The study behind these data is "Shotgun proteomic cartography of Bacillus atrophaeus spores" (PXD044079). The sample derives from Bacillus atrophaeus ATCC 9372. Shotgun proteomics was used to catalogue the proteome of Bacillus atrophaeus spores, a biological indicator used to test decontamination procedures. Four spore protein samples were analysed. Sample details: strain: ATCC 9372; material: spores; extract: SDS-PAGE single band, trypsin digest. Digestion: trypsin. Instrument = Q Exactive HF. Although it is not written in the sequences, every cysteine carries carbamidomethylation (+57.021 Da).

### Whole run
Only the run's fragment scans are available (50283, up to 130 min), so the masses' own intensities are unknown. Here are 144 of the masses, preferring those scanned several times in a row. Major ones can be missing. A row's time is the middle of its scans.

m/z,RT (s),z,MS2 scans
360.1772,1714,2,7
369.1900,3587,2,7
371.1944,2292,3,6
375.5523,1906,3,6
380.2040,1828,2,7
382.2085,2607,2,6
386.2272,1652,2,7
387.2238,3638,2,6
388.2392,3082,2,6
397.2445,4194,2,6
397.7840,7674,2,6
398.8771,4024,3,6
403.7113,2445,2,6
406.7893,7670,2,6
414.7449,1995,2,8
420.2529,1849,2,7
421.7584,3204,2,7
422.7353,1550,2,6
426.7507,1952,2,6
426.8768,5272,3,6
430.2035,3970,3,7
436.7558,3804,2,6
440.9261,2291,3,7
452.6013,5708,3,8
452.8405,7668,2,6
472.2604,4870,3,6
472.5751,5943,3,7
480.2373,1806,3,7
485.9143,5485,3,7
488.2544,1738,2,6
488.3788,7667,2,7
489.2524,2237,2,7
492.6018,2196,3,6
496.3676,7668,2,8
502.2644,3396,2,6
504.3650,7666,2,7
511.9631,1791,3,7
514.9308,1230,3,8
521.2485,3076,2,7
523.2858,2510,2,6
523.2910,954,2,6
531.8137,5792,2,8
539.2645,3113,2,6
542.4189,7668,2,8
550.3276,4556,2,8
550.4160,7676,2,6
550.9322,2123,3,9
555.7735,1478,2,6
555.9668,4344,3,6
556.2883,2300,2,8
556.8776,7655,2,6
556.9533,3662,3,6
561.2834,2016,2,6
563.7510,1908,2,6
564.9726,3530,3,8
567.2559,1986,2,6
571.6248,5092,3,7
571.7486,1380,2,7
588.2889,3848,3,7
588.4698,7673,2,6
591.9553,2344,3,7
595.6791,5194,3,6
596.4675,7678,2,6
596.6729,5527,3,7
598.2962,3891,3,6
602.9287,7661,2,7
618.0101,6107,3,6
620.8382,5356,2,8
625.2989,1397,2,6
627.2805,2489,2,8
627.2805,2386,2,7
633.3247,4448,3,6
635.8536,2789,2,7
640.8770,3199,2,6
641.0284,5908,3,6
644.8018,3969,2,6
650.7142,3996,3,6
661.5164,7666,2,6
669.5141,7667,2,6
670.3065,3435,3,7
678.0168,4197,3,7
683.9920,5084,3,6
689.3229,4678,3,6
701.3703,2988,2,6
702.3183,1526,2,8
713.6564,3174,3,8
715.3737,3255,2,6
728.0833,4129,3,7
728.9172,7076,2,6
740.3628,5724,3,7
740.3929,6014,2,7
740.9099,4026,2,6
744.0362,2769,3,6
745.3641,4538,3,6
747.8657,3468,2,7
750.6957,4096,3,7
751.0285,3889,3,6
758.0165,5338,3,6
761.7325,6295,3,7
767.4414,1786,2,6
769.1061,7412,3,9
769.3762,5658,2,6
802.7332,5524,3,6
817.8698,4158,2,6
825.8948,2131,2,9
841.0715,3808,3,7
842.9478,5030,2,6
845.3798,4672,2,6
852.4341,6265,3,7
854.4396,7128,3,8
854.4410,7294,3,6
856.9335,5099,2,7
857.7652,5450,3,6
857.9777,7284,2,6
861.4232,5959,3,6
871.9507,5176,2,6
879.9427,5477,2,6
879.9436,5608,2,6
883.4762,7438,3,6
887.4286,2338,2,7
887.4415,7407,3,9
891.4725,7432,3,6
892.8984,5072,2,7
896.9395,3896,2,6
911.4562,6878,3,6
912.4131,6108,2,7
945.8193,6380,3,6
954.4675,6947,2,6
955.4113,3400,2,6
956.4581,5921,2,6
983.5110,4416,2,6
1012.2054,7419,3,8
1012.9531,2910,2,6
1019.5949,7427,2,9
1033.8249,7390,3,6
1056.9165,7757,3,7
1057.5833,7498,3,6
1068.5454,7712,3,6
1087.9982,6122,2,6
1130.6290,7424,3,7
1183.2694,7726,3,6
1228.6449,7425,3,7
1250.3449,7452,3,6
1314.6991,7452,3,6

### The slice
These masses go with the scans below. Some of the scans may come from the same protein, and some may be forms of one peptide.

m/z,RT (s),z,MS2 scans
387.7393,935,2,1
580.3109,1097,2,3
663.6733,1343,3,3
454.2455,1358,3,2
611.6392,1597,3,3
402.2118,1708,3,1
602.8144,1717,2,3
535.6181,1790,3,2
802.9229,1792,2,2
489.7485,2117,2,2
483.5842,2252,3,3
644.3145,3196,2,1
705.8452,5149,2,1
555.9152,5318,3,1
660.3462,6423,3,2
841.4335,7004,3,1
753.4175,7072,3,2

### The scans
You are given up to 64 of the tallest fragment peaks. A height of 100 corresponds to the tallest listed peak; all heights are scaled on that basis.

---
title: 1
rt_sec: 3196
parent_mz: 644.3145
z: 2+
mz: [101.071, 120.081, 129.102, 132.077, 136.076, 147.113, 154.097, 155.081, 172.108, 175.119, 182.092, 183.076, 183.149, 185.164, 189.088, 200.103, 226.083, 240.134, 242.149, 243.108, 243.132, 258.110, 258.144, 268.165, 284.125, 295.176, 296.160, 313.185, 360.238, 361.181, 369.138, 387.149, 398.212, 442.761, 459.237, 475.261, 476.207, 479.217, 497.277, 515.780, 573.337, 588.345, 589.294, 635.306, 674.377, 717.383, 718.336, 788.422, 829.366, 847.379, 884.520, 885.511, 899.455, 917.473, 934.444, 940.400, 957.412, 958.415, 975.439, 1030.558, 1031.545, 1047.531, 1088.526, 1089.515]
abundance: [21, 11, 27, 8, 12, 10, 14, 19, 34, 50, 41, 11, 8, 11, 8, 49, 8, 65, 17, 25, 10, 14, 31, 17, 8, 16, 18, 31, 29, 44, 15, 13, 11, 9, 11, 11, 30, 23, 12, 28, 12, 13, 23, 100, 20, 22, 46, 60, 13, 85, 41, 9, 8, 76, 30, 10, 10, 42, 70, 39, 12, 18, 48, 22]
Peptide candidates:
  QAIQEEIDADR - firm
Source protein: Processing protease (BATR1942_06235, A0ABM5LWW2)
Ions assigned: precursor-H2O^2+ at 635.306 | y7 at 847.379 | y8 at 975.439 | y1 at 175.119 | b2 at 200.103 | y9 at 1088.526 | y6 at 718.336 | y3 at 361.181 | y8-NH3 at 958.415 | b2-H2O at 182.092 | a2 at 172.108 | b3 at 313.185 | y4 at 476.207 | y5 at 589.294 | y8-H2O^2+ at 479.217 | a1 at 101.071 | b3-NH3 at 296.160 | internal-IQ at 242.149 | b3-H2O at 295.176 | internal-QEE-H2O at 369.138 | internal-QE at 258.110 | y7-H2O at 829.366 | internal-QEE at 387.149 | b2-NH3 at 183.076 | internal-EI at 243.132
Probable second peptide in the scan: GTVIEAELDKGR/2 at m/z 644.35, with b3 at 258.144 | y3 at 360.238 | y4 at 475.261 | y5 at 588.345 | y7 at 788.422 | y8 at 917.473 | y9 at 1030.558

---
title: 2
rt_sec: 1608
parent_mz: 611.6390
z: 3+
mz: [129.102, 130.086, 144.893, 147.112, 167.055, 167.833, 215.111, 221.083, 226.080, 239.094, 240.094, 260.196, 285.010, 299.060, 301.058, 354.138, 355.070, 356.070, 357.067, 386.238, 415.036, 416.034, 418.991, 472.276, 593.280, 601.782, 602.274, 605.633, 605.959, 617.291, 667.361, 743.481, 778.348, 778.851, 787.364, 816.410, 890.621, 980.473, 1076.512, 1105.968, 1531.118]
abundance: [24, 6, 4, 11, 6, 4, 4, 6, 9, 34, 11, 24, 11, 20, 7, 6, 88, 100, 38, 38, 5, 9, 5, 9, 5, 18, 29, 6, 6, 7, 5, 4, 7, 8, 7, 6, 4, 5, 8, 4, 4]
Peptide candidates:
  ENQEKKPYTDQPDIK - good
Source protein: Processing protease (BATR1942_06235, A0ABM5LWW2)
Ions assigned: y2 at 260.196 | y1-H2O at 129.102 | y1 at 147.112 | b2-H2O at 226.080 | y4 at 472.276 | b13-NH3^2+ at 778.851 | b10^2+ at 617.291 | b13^2+ at 787.364 | b13-H2O^2+ at 778.348 | y7 at 816.410 | precursor-NH3^3+ at 605.959 | y1-NH3 at 130.086 | b3-H2O at 354.138 | precursor-H2O^3+ at 605.633

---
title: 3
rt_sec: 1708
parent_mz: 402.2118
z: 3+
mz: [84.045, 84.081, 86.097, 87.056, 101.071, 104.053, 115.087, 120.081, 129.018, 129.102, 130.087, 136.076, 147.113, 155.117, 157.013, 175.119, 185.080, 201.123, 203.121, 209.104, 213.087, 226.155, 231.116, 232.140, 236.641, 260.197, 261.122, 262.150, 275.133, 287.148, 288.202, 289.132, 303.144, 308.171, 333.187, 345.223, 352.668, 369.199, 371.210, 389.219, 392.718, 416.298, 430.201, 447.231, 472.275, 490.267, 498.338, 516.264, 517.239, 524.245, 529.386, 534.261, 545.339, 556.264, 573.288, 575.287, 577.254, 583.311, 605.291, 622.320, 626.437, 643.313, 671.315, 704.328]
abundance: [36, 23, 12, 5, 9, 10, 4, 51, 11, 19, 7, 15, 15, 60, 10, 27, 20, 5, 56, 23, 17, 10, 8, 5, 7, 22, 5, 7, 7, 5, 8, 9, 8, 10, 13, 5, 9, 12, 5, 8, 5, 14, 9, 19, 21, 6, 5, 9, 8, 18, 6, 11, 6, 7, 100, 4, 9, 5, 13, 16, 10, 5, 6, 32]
Against scan 2, the neutral mass is about 628.28 Da lighter. The peaks in common include that scan's y1, y2 and y4.
Peptide candidates:
  KPYTDQPDIK - firm
Source protein: Processing protease (BATR1942_06235, A0ABM5LWW2)
Ions assigned: Imm-Q-NH3 at 84.045 | Imm-K-NH3 at 84.081 | y2 at 260.197 | y4 at 472.275 | y1-H2O at 129.102 | y1 at 147.113 | Imm-Y at 136.076 | b5 at 605.291 | Imm-L/I at 86.097 | b2 at 226.155 | Imm-Q at 101.071 | b3 at 389.219 | y1-NH3 at 130.087 | y4^2+ at 236.641 | b4 at 490.267 | y5-NH3 at 583.311 | b3-H2O at 371.210
Probable second peptide in the scan: AHVTDFSNASR/3 at m/z 402.20, with y1 at 175.119 | b2 at 209.104 | y2 at 262.150 | b3 at 308.171 | y3 at 333.187 | y4 at 447.231 | b5 at 524.245 | y5 at 534.261 | b6 at 671.315

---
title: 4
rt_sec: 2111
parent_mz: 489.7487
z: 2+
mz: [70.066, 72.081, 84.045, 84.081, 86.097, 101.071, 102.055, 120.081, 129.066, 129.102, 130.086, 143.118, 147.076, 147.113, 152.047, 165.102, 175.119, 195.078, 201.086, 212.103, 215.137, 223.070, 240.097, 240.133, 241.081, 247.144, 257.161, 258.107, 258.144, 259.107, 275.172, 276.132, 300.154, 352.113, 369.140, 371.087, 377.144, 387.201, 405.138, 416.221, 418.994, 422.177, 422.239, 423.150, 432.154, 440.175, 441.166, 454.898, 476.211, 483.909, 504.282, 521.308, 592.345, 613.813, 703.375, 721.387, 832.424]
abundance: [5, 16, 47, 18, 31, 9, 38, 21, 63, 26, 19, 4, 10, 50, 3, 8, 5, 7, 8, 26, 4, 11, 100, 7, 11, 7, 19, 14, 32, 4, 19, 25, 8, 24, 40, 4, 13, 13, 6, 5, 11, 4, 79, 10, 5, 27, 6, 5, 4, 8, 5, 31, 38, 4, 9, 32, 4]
Peptide candidates:
  EQEAVFQK - firm
Source protein: Processing protease (BATR1942_06235, A0ABM5LWW2)
Ions assigned: b2-H2O at 240.097 | y3 at 422.239 | y1 at 147.113 | Imm-E-H2O at 84.045 | b3-H2O at 369.140 | a1 at 102.055 | y5 at 592.345 | y6 at 721.387 | y2-NH3 at 258.144 | y4 at 521.308 | b4-H2O at 440.175 | y1-H2O at 129.102 | internal-FQ at 276.132 | Imm-F at 120.081 | y2 at 275.172 | y2-H2O at 257.161 | y1-NH3 at 130.086 | Imm-K-NH3 at 84.081 | Imm-V at 72.081 | b2 at 258.107 | b2-NH3 at 241.081 | Imm-Q at 101.071 | y6-H2O at 703.375 | internal-EAV at 300.154 | internal-EA at 201.086 | internal-VF at 247.144 | b4-NH3 at 441.166 | y7-H2O^2+ at 416.221 | y4-NH3 at 504.282 | y7-NH3 at 832.424

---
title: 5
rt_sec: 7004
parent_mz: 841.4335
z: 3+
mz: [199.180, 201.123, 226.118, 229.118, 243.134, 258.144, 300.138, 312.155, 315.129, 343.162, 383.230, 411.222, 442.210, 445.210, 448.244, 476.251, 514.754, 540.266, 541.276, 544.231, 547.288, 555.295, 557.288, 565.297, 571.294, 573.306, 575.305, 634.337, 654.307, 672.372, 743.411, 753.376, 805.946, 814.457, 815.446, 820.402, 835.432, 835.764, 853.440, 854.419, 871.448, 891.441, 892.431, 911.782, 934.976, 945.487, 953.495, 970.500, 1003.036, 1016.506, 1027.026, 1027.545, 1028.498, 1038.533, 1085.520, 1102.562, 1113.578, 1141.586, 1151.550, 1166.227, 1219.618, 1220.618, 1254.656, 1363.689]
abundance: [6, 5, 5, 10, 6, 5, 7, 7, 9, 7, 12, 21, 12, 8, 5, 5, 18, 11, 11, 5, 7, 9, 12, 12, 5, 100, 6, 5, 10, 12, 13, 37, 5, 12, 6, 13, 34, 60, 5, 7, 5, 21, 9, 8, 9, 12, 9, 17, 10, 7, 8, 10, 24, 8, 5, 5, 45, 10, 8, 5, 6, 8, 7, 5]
Peptide candidates:
  EPDKLAEEISGVLLHAADSVTAEK - good
Source protein: Processing protease (BATR1942_06235, A0ABM5LWW2)
Ions assigned: precursor-NH3^3+ at 835.764 | precursor-H2O^3+ at 835.432 | y10 at 1028.498 | y9 at 891.441 | y10^2+ at 514.754 | y19^2+ at 970.500 | y8 at 820.402 | b5-H2O at 565.297 | y11 at 1141.586 | y18^2+ at 934.976 | b11-H2O at 1151.550 | y20^2+ at 1027.026 | y12 at 1254.656 | y6 at 634.337 | y2-H2O at 258.144 | y16^2+ at 805.946 | y4 at 448.244 | y11^2+ at 571.294 | b13-H2O at 1363.689

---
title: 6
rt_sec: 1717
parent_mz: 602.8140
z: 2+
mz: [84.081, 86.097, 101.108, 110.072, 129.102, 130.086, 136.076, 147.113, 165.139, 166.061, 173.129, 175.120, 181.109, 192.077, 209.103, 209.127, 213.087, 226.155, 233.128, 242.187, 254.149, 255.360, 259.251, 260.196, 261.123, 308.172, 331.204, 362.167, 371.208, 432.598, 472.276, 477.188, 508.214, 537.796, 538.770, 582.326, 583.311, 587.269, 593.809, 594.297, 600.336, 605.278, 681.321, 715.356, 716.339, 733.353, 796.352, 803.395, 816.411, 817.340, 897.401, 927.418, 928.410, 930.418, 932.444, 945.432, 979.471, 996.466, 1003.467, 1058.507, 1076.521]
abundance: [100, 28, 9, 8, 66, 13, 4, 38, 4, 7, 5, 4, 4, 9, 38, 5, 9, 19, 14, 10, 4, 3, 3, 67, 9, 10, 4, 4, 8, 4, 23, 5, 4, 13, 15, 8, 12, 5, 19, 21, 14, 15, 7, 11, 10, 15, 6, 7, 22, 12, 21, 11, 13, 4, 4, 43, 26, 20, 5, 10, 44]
The same neutral mass as scan 3, at another charge and at about the same time. The peaks in common include that scan's b2, y1, y2 and y4.
Peptide candidates:
  KPYTDQPDIK - firm
Source protein: Processing protease (BATR1942_06235, A0ABM5LWW2)
Ions assigned: Imm-K-NH3 at 84.081 | y2 at 260.196 | y1-H2O at 129.102 | y9 at 1076.521 | b8 at 945.432 | y1 at 147.113 | Imm-L/I at 86.097 | y8 at 979.471 | y4 at 472.276 | y7 at 816.411 | precursor-NH3^2+ at 594.297 | precursor-H2O^2+ at 593.809 | b2 at 226.155 | y9^2+ at 538.770 | b6 at 733.353 | y5 at 600.336 | internal-PY-CO at 233.128 | y1-NH3 at 130.086 | b8-NH3 at 928.410 | y5-NH3 at 583.311 | y6 at 715.356 | b8-H2O at 927.418 | y2-H2O at 242.187 | b9 at 1058.507 | a1 at 101.108 | internal-PD at 213.087 | internal-PY at 261.123 | b3-H2O at 371.208 | y5-H2O at 582.326 | b2-NH3 at 209.127 | Imm-Y at 136.076

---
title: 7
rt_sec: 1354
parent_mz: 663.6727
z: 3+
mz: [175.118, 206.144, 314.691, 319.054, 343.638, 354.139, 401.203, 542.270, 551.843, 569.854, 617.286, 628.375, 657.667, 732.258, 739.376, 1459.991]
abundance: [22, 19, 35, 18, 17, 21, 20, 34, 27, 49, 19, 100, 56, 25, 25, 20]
Peptide candidates:
  ENQEKKPYTDQPDIKR - tentative
Source protein: Processing protease (BATR1942_06235, A0ABM5LWW2), if the peptide is right
Ions assigned: y5 at 628.375 | precursor-H2O^3+ at 657.667 | y5^2+ at 314.691 | b6-H2O at 739.376 | y1 at 175.118 | b3-H2O at 354.139 | b10^2+ at 617.286

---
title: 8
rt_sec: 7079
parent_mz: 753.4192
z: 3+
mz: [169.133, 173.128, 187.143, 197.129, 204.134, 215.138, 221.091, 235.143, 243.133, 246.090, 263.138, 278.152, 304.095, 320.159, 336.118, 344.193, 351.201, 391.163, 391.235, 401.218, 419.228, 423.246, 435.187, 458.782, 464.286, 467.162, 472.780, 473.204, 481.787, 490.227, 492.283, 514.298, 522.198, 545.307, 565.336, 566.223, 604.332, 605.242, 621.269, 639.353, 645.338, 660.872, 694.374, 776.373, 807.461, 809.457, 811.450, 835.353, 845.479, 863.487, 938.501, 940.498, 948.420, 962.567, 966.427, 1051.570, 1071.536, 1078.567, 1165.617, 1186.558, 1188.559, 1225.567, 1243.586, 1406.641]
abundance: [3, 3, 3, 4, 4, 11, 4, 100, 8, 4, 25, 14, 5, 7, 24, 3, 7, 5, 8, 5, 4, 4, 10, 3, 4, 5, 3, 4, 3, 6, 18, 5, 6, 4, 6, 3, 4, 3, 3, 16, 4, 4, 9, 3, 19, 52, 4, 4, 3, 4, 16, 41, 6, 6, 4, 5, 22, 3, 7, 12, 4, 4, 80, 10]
Peptide candidates:
  ELLKHELVMNLMLETLFGK - good
Source protein: Processing protease (BATR1942_06235, A0ABM5LWW2)
Ions assigned: y7 at 807.461 | y8 at 938.501 | a2 at 215.138 | y6 at 694.374 | b2 at 243.133 | y3 at 351.201 | y10 at 1165.617 | y5 at 565.336 | b8 at 962.567 | y9 at 1051.570 | b7 at 863.487 | b10^2+ at 604.332 | y2 at 204.134 | b11^2+ at 660.872 | y4 at 464.286 | b7-H2O^2+ at 423.246 | b7-H2O at 845.479 | b8-H2O^2+ at 472.780 | b8^2+ at 481.787
Probable second peptide in the scan: VYGDMMGLFTIMK/2 at m/z 753.36, with b2 at 263.138 | y2 at 278.152 | b3 at 320.159 | y3 at 391.235 | b4 at 435.187 | y4 at 492.283 | b5 at 566.223 | y5 at 639.353 | y7 at 809.457 | y8 at 940.498 | y9 at 1071.536 | y10 at 1186.558 | y11 at 1243.586 | y12 at 1406.641

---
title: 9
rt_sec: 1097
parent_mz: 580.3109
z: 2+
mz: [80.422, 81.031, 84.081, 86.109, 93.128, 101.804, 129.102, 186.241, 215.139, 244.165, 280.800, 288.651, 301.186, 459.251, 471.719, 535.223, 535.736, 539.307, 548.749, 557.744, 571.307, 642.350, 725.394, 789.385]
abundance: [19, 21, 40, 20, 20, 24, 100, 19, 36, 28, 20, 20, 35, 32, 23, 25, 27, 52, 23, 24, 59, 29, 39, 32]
Peptide candidates:
  EIKM[Oxidation]NVQGPK - firm
Source protein: Processing protease (BATR1942_06235, A0ABM5LWW2)
Ions assigned: y1-H2O at 129.102 | precursor-H2O^2+ at 571.307 | Imm-K-NH3 at 84.081 | y7-CH4SO at 725.394 | a2 at 215.139 | y3 at 301.186 | y8^2+ at 459.251 | y7 at 789.385 | y6 at 642.350 | y2 at 244.165

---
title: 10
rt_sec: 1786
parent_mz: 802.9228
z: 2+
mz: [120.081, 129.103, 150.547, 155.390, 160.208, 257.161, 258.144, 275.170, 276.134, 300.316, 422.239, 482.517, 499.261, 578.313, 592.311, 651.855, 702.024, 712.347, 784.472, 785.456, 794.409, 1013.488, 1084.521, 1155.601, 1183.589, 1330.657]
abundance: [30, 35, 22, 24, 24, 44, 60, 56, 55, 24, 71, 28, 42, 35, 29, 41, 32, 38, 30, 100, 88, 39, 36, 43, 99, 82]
Peptide candidates:
  RNEVKEQEAVFQK - good
Source protein: Processing protease (BATR1942_06235, A0ABM5LWW2)
Ions assigned: b10 at 1183.589 | precursor-NH3^2+ at 794.409 | b11 at 1330.657 | y3 at 422.239 | y2-NH3 at 258.144 | y2 at 275.170 | internal-FQ at 276.134 | y2-H2O at 257.161 | a10 at 1155.601 | b4 at 499.261 | b8 at 1013.488 | b9 at 1084.521 | y1-H2O at 129.103 | Imm-F at 120.081 | b10^2+ at 592.311

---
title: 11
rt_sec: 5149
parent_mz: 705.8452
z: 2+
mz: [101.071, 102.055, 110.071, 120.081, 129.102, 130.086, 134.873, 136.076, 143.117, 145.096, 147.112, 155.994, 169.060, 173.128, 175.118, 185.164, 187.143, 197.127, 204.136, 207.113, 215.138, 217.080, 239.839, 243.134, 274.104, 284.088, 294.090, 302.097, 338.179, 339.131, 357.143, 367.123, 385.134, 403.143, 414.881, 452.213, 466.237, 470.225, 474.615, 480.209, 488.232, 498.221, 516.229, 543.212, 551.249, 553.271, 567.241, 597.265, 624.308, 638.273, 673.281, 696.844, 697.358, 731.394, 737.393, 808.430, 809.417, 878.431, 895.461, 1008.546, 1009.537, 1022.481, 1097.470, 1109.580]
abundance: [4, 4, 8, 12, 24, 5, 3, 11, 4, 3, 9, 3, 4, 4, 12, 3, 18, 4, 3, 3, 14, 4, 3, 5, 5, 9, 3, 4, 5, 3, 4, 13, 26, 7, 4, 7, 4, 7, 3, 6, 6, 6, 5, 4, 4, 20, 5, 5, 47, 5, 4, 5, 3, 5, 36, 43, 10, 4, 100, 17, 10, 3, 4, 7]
Peptide candidates: no peptide assigned

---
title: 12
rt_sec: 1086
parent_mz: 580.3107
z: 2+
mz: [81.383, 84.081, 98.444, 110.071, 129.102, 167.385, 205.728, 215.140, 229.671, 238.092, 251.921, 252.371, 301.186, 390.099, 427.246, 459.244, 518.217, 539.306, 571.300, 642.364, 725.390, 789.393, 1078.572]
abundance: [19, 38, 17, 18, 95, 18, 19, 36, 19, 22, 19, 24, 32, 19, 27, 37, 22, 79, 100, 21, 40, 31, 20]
The same precursor as scan 9 and at about the same time. Shared peaks include scan 9's y3, y6, y7 and y8^2+.
Peptide candidates:
  EIKM[Oxidation]NVQGPK - good
Source protein: Processing protease (BATR1942_06235, A0ABM5LWW2)
Ions assigned: precursor-H2O^2+ at 571.300 | y1-H2O at 129.102 | y7-CH4SO at 725.390 | Imm-K-NH3 at 84.081 | y8^2+ at 459.244 | a2 at 215.140 | y3 at 301.186 | y7 at 789.393 | y8-CH4SO^2+ at 427.246 | y6 at 642.364

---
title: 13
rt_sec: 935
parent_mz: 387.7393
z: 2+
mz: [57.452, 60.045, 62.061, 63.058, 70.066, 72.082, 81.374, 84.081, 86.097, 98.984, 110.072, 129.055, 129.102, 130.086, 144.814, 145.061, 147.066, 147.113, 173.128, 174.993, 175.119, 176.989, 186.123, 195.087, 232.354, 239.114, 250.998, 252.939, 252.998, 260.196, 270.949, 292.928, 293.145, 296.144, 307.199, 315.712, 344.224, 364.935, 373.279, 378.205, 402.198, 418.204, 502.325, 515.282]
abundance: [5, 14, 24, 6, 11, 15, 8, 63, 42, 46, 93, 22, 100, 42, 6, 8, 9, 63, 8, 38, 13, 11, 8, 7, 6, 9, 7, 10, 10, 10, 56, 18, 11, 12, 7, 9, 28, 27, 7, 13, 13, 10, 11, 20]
Peptide candidates:
  SGKELLK - firm
Source protein: Processing protease (BATR1942_06235, A0ABM5LWW2)
Ions assigned: y1-H2O at 129.102 | Imm-K-NH3 at 84.081 | y1 at 147.113 | Imm-L/I at 86.097 | y1-NH3 at 130.086 | y6^2+ at 344.224 | b5 at 515.282 | a1 at 60.045 | b4 at 402.198 | y4 at 502.325 | y2 at 260.196 | y5^2+ at 315.712 | b2 at 145.061 | y5-NH3^2+ at 307.199 | y3 at 373.279

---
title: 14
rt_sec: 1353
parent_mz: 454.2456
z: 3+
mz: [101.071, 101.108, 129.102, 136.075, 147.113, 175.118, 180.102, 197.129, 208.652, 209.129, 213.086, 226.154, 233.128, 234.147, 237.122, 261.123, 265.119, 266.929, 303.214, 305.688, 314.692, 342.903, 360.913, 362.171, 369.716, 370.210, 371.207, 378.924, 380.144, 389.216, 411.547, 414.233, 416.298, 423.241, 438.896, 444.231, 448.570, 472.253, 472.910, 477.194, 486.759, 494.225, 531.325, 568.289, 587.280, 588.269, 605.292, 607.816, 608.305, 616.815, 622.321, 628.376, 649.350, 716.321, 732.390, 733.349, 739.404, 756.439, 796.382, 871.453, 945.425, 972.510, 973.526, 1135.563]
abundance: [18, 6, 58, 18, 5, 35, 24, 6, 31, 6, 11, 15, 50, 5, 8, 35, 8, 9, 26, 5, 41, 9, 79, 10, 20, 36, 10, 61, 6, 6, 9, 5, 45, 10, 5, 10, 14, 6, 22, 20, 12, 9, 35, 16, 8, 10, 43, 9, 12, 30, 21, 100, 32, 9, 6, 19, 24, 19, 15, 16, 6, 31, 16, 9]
Compared with scan 3, this peptide measures about 156.10 Da heavier. The peaks in common include that scan's b2, b3 and b5. Moved by the same mass, divided by the ion's charge: scan 3's y1 to 303.214 (y2 here), y2 to 416.298 (y3 here), y4 to 628.376 (y5 here), y4^2+ to 314.692 (y5^2+ here).
Peptide candidates:
  KPYTDQPDIKR - firm
Source protein: Processing protease (BATR1942_06235, A0ABM5LWW2)
Ions assigned: y5 at 628.376 | internal-PY-CO at 233.128 | y3 at 416.298 | b5 at 605.292 | y5^2+ at 314.692 | y6-NH3^2+ at 370.210 | internal-PY at 261.123 | y4 at 531.325 | y1 at 175.118 | y3^2+ at 208.652 | y8 at 972.510 | y10^2+ at 616.815 | y2 at 303.214 | y6-NH3 at 739.404 | internal-PYTD at 477.194 | y6-H2O^2+ at 369.716 | b6 at 733.349 | y6 at 756.439 | Imm-Q at 101.071 | Imm-Y at 136.075 | y7 at 871.453 | y9^2+ at 568.289 | b2 at 226.154 | precursor-NH3^3+ at 448.570 | y10-NH3^2+ at 608.305 | y8^2+ at 486.759 | internal-PD at 213.086 | b3-H2O at 371.207 | internal-PYT at 362.171 | b5-NH3 at 588.269 | b6-NH3 at 716.321 | y9 at 1135.563 | y10^3+ at 411.547 | y10-H2O^2+ at 607.816 | b5-H2O at 587.280 | b4-NH3^2+ at 237.122 | internal-YT at 265.119 | b2-NH3 at 209.129 | b3 at 389.216 | a1 at 101.108 | internal-YTD at 380.144 | b4-H2O at 472.253 | b8 at 945.425 | y5-H2O^2+ at 305.688

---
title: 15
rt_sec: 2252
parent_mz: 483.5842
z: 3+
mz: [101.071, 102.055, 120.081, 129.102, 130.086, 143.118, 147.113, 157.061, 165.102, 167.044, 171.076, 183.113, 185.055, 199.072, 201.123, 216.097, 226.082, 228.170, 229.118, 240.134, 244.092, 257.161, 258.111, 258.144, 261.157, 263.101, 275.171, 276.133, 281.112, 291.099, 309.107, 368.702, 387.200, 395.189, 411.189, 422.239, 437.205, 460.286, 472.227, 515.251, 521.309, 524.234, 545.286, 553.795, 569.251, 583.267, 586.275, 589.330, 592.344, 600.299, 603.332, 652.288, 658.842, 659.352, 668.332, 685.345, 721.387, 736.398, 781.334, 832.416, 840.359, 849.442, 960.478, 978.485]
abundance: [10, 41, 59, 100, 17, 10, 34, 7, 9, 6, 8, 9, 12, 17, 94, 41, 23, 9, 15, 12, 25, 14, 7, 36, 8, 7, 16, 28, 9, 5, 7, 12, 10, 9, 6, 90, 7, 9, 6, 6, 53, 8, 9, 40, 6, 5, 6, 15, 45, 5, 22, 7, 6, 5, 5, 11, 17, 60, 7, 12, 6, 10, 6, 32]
Compared with scan 4, the neutral mass is about 470.25 Da heavier. Recurring here: scan 4's y1, y2, y3, y4, y5 and y6.
Peptide candidates:
  NEVKEQEAVFQK - firm
Source protein: Processing protease (BATR1942_06235, A0ABM5LWW2)
Ions assigned: y1-H2O at 129.102 | internal-EV-CO at 201.123 | y3 at 422.239 | Imm-F at 120.081 | y4 at 521.309 | y5 at 592.344 | a2 at 216.097 | Imm-E at 102.055 | y9^2+ at 553.795 | y2-NH3 at 258.144 | y1 at 147.113 | y8 at 978.485 | internal-FQ at 276.133 | b2 at 244.092 | b2-H2O at 226.082 | y10^2+ at 603.332 | y1-NH3 at 130.086 | y6 at 721.387 | y2 at 275.171 | internal-EV at 229.118 | y2-H2O at 257.161 | y7-NH3 at 832.416 | Imm-Q at 101.071 | y7 at 849.442 | y9-NH3^2+ at 545.286 | internal-VK at 228.170 | y4^2+ at 261.157 | y11-H2O^2+ at 658.842 | y8-H2O at 960.478 | b5-NH3 at 583.267 | b5 at 600.299

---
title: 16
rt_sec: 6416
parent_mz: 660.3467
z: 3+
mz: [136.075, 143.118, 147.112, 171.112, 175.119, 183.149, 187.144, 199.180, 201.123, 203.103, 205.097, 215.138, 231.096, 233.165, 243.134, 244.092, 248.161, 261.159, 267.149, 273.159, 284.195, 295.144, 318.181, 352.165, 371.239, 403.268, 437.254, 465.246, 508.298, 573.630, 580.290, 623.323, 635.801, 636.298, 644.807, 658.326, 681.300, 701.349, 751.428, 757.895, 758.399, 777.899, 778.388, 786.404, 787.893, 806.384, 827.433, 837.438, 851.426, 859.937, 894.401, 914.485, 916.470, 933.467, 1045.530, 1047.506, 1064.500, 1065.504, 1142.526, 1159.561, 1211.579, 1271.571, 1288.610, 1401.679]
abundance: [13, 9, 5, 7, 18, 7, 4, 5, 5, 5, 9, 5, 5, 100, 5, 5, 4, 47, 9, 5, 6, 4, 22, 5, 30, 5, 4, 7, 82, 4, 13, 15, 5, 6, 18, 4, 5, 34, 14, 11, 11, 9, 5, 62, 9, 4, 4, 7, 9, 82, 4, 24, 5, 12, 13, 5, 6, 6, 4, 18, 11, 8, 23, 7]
Peptide candidates:
  LFFGLIENMYKDHPVR - firm
Source protein: Processing protease (BATR1942_06235, A0ABM5LWW2)
Ions assigned: a2 at 233.165 | y4 at 508.298 | y14^2+ at 859.937 | y13^2+ at 786.404 | b2 at 261.159 | y11^2+ at 701.349 | y3 at 371.239 | y7 at 914.485 | y10 at 1288.610 | internal-FGL at 318.181 | y9 at 1159.561 | y1 at 175.119 | y10^2+ at 644.807 | y5 at 623.323 | y6 at 751.428 | Imm-Y at 136.075 | y8 at 1045.530 | y9^2+ at 580.290 | y15^2+ at 933.467 | b10-NH3 at 1211.579 | y12^2+ isotope at 758.399 | y12^2+ at 757.895 | y14-NH3^2+ at 851.426 | y13-NH3^2+ at 777.899 | internal-FG at 205.097 | internal-GL-CO at 143.118 | internal-FF-CO at 267.149 | y10-NH3 at 1271.571 | internal-GL at 171.112 | b4 at 465.246 | y11 at 1401.679 | y10-NH3^2+ at 636.298 | internal-GLI at 284.195 | internal-IE at 243.134 | internal-FFG at 352.165 | internal-IE-CO at 215.138 | y10-H2O^2+ at 635.801 | internal-EN at 244.092 | y14^3+ at 573.630 | internal-FF at 295.144 | y9-NH3 at 1142.526 | a4 at 437.254

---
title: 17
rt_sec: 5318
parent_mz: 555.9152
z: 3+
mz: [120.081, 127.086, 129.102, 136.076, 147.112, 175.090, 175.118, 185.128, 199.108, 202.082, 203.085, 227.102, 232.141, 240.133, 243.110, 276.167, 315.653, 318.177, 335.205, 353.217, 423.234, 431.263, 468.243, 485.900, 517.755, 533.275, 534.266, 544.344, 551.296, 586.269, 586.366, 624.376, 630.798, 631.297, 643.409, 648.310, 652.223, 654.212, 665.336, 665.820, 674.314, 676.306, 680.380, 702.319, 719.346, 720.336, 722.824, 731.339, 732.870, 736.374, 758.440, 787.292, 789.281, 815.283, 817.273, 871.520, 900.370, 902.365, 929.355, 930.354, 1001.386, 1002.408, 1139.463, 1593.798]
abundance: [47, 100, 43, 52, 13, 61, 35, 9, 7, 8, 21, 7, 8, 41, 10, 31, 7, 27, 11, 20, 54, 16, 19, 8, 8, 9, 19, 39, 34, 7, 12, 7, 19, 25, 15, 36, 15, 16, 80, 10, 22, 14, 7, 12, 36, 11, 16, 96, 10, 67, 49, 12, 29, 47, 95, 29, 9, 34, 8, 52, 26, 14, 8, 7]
Peptide candidates:
  AMNSPEYIANQFTR and an aluminium ion in place of three protons (+23.958 Da), position not fixed by the fragments - good
Source protein: Processing protease (BATR1942_06235, A0ABM5LWW2)
Ions assigned: b7 at 817.273 | y5 at 665.336 | y6 at 736.374 | a2 at 175.090 | y3 at 423.234 | Imm-Y at 136.076 | b8 at 930.354 | Imm-F at 120.081 | y6-NH3 at 719.346 | y5-NH3 at 648.310 | y1 at 175.118 | a8 at 902.365 | y4 at 551.296 | y2 at 276.167 | a7 at 789.281 | b9 at 1001.386 | b2 at 203.085 | y4-NH3 at 534.266 | b6 at 654.212 | internal-NQ at 243.110 | y4-H2O at 533.275 | internal-IA at 185.128 | internal-NS at 202.082

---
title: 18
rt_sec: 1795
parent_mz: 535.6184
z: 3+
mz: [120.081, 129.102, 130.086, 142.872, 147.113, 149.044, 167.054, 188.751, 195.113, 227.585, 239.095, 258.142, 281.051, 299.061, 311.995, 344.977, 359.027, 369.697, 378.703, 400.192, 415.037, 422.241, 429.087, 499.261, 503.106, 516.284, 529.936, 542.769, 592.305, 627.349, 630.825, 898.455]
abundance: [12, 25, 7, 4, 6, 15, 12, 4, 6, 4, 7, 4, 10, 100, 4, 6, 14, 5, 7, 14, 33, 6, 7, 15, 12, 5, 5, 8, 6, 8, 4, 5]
Same neutral mass as scan 10, at another charge and at about the same time. The peaks in common include that scan's b4, b10^2+ and y3.
Peptide candidates:
  RNEVKEQEAVFQK - firm
Source protein: Processing protease (BATR1942_06235, A0ABM5LWW2)
Ions assigned: y1-H2O at 129.102 | b4 at 499.261 | b3 at 400.192 | Imm-F at 120.081 | b9^2+ at 542.769 | b5 at 627.349 | y1-NH3 at 130.086 | b6^2+ at 378.703 | b10^2+ at 592.305 | y3 at 422.241 | y1 at 147.113 | precursor-NH3^3+ at 529.936 | b6-H2O^2+ at 369.697 | y2-NH3 at 258.142

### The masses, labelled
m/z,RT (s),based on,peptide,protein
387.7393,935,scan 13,SGKELLK,Processing protease (A0ABM5LWW2)
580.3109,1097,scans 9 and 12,EIKM[Oxidation]NVQGPK,Processing protease (A0ABM5LWW2)
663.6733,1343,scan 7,ENQEKKPYTDQPDIKR (uncertain),"Processing protease (A0ABM5LWW2), if the peptide is right"
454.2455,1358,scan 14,KPYTDQPDIKR,Processing protease (A0ABM5LWW2)
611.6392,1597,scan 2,ENQEKKPYTDQPDIK,Processing protease (A0ABM5LWW2)
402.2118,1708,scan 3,KPYTDQPDIK,Processing protease (A0ABM5LWW2)
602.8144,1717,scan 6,KPYTDQPDIK,Processing protease (A0ABM5LWW2)
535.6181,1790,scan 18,RNEVKEQEAVFQK,Processing protease (A0ABM5LWW2)
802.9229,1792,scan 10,RNEVKEQEAVFQK,Processing protease (A0ABM5LWW2)
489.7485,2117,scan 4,EQEAVFQK,Processing protease (A0ABM5LWW2)
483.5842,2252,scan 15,NEVKEQEAVFQK,Processing protease (A0ABM5LWW2)
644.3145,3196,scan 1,QAIQEEIDADR,Processing protease (A0ABM5LWW2)
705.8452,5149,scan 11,unlabelled,-
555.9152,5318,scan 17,"AMNSPEYIANQFTR and an aluminium ion in place of three protons (+23.958 Da), position not fixed by the fragments",Processing protease (A0ABM5LWW2)
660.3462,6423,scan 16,LFFGLIENMYKDHPVR,Processing protease (A0ABM5LWW2)
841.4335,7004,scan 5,EPDKLAEEISGVLLHAADSVTAEK,Processing protease (A0ABM5LWW2)
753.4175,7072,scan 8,ELLKHELVMNLMLETLFGK,Processing protease (A0ABM5LWW2)

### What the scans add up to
- Scans 1, 2, 3, 4, 5, 6, 8, 9, 10, 12, 13, 14, 15, 16, 17 and 18: 13 peptides of Processing protease (BATR1942_06235, A0ABM5LWW2). These scans cover residues 155-170, 220-247, 250-259, 272-293, 332-355, 370-383 and 408-418 of its 428 residues. Scan 7 may belong here too.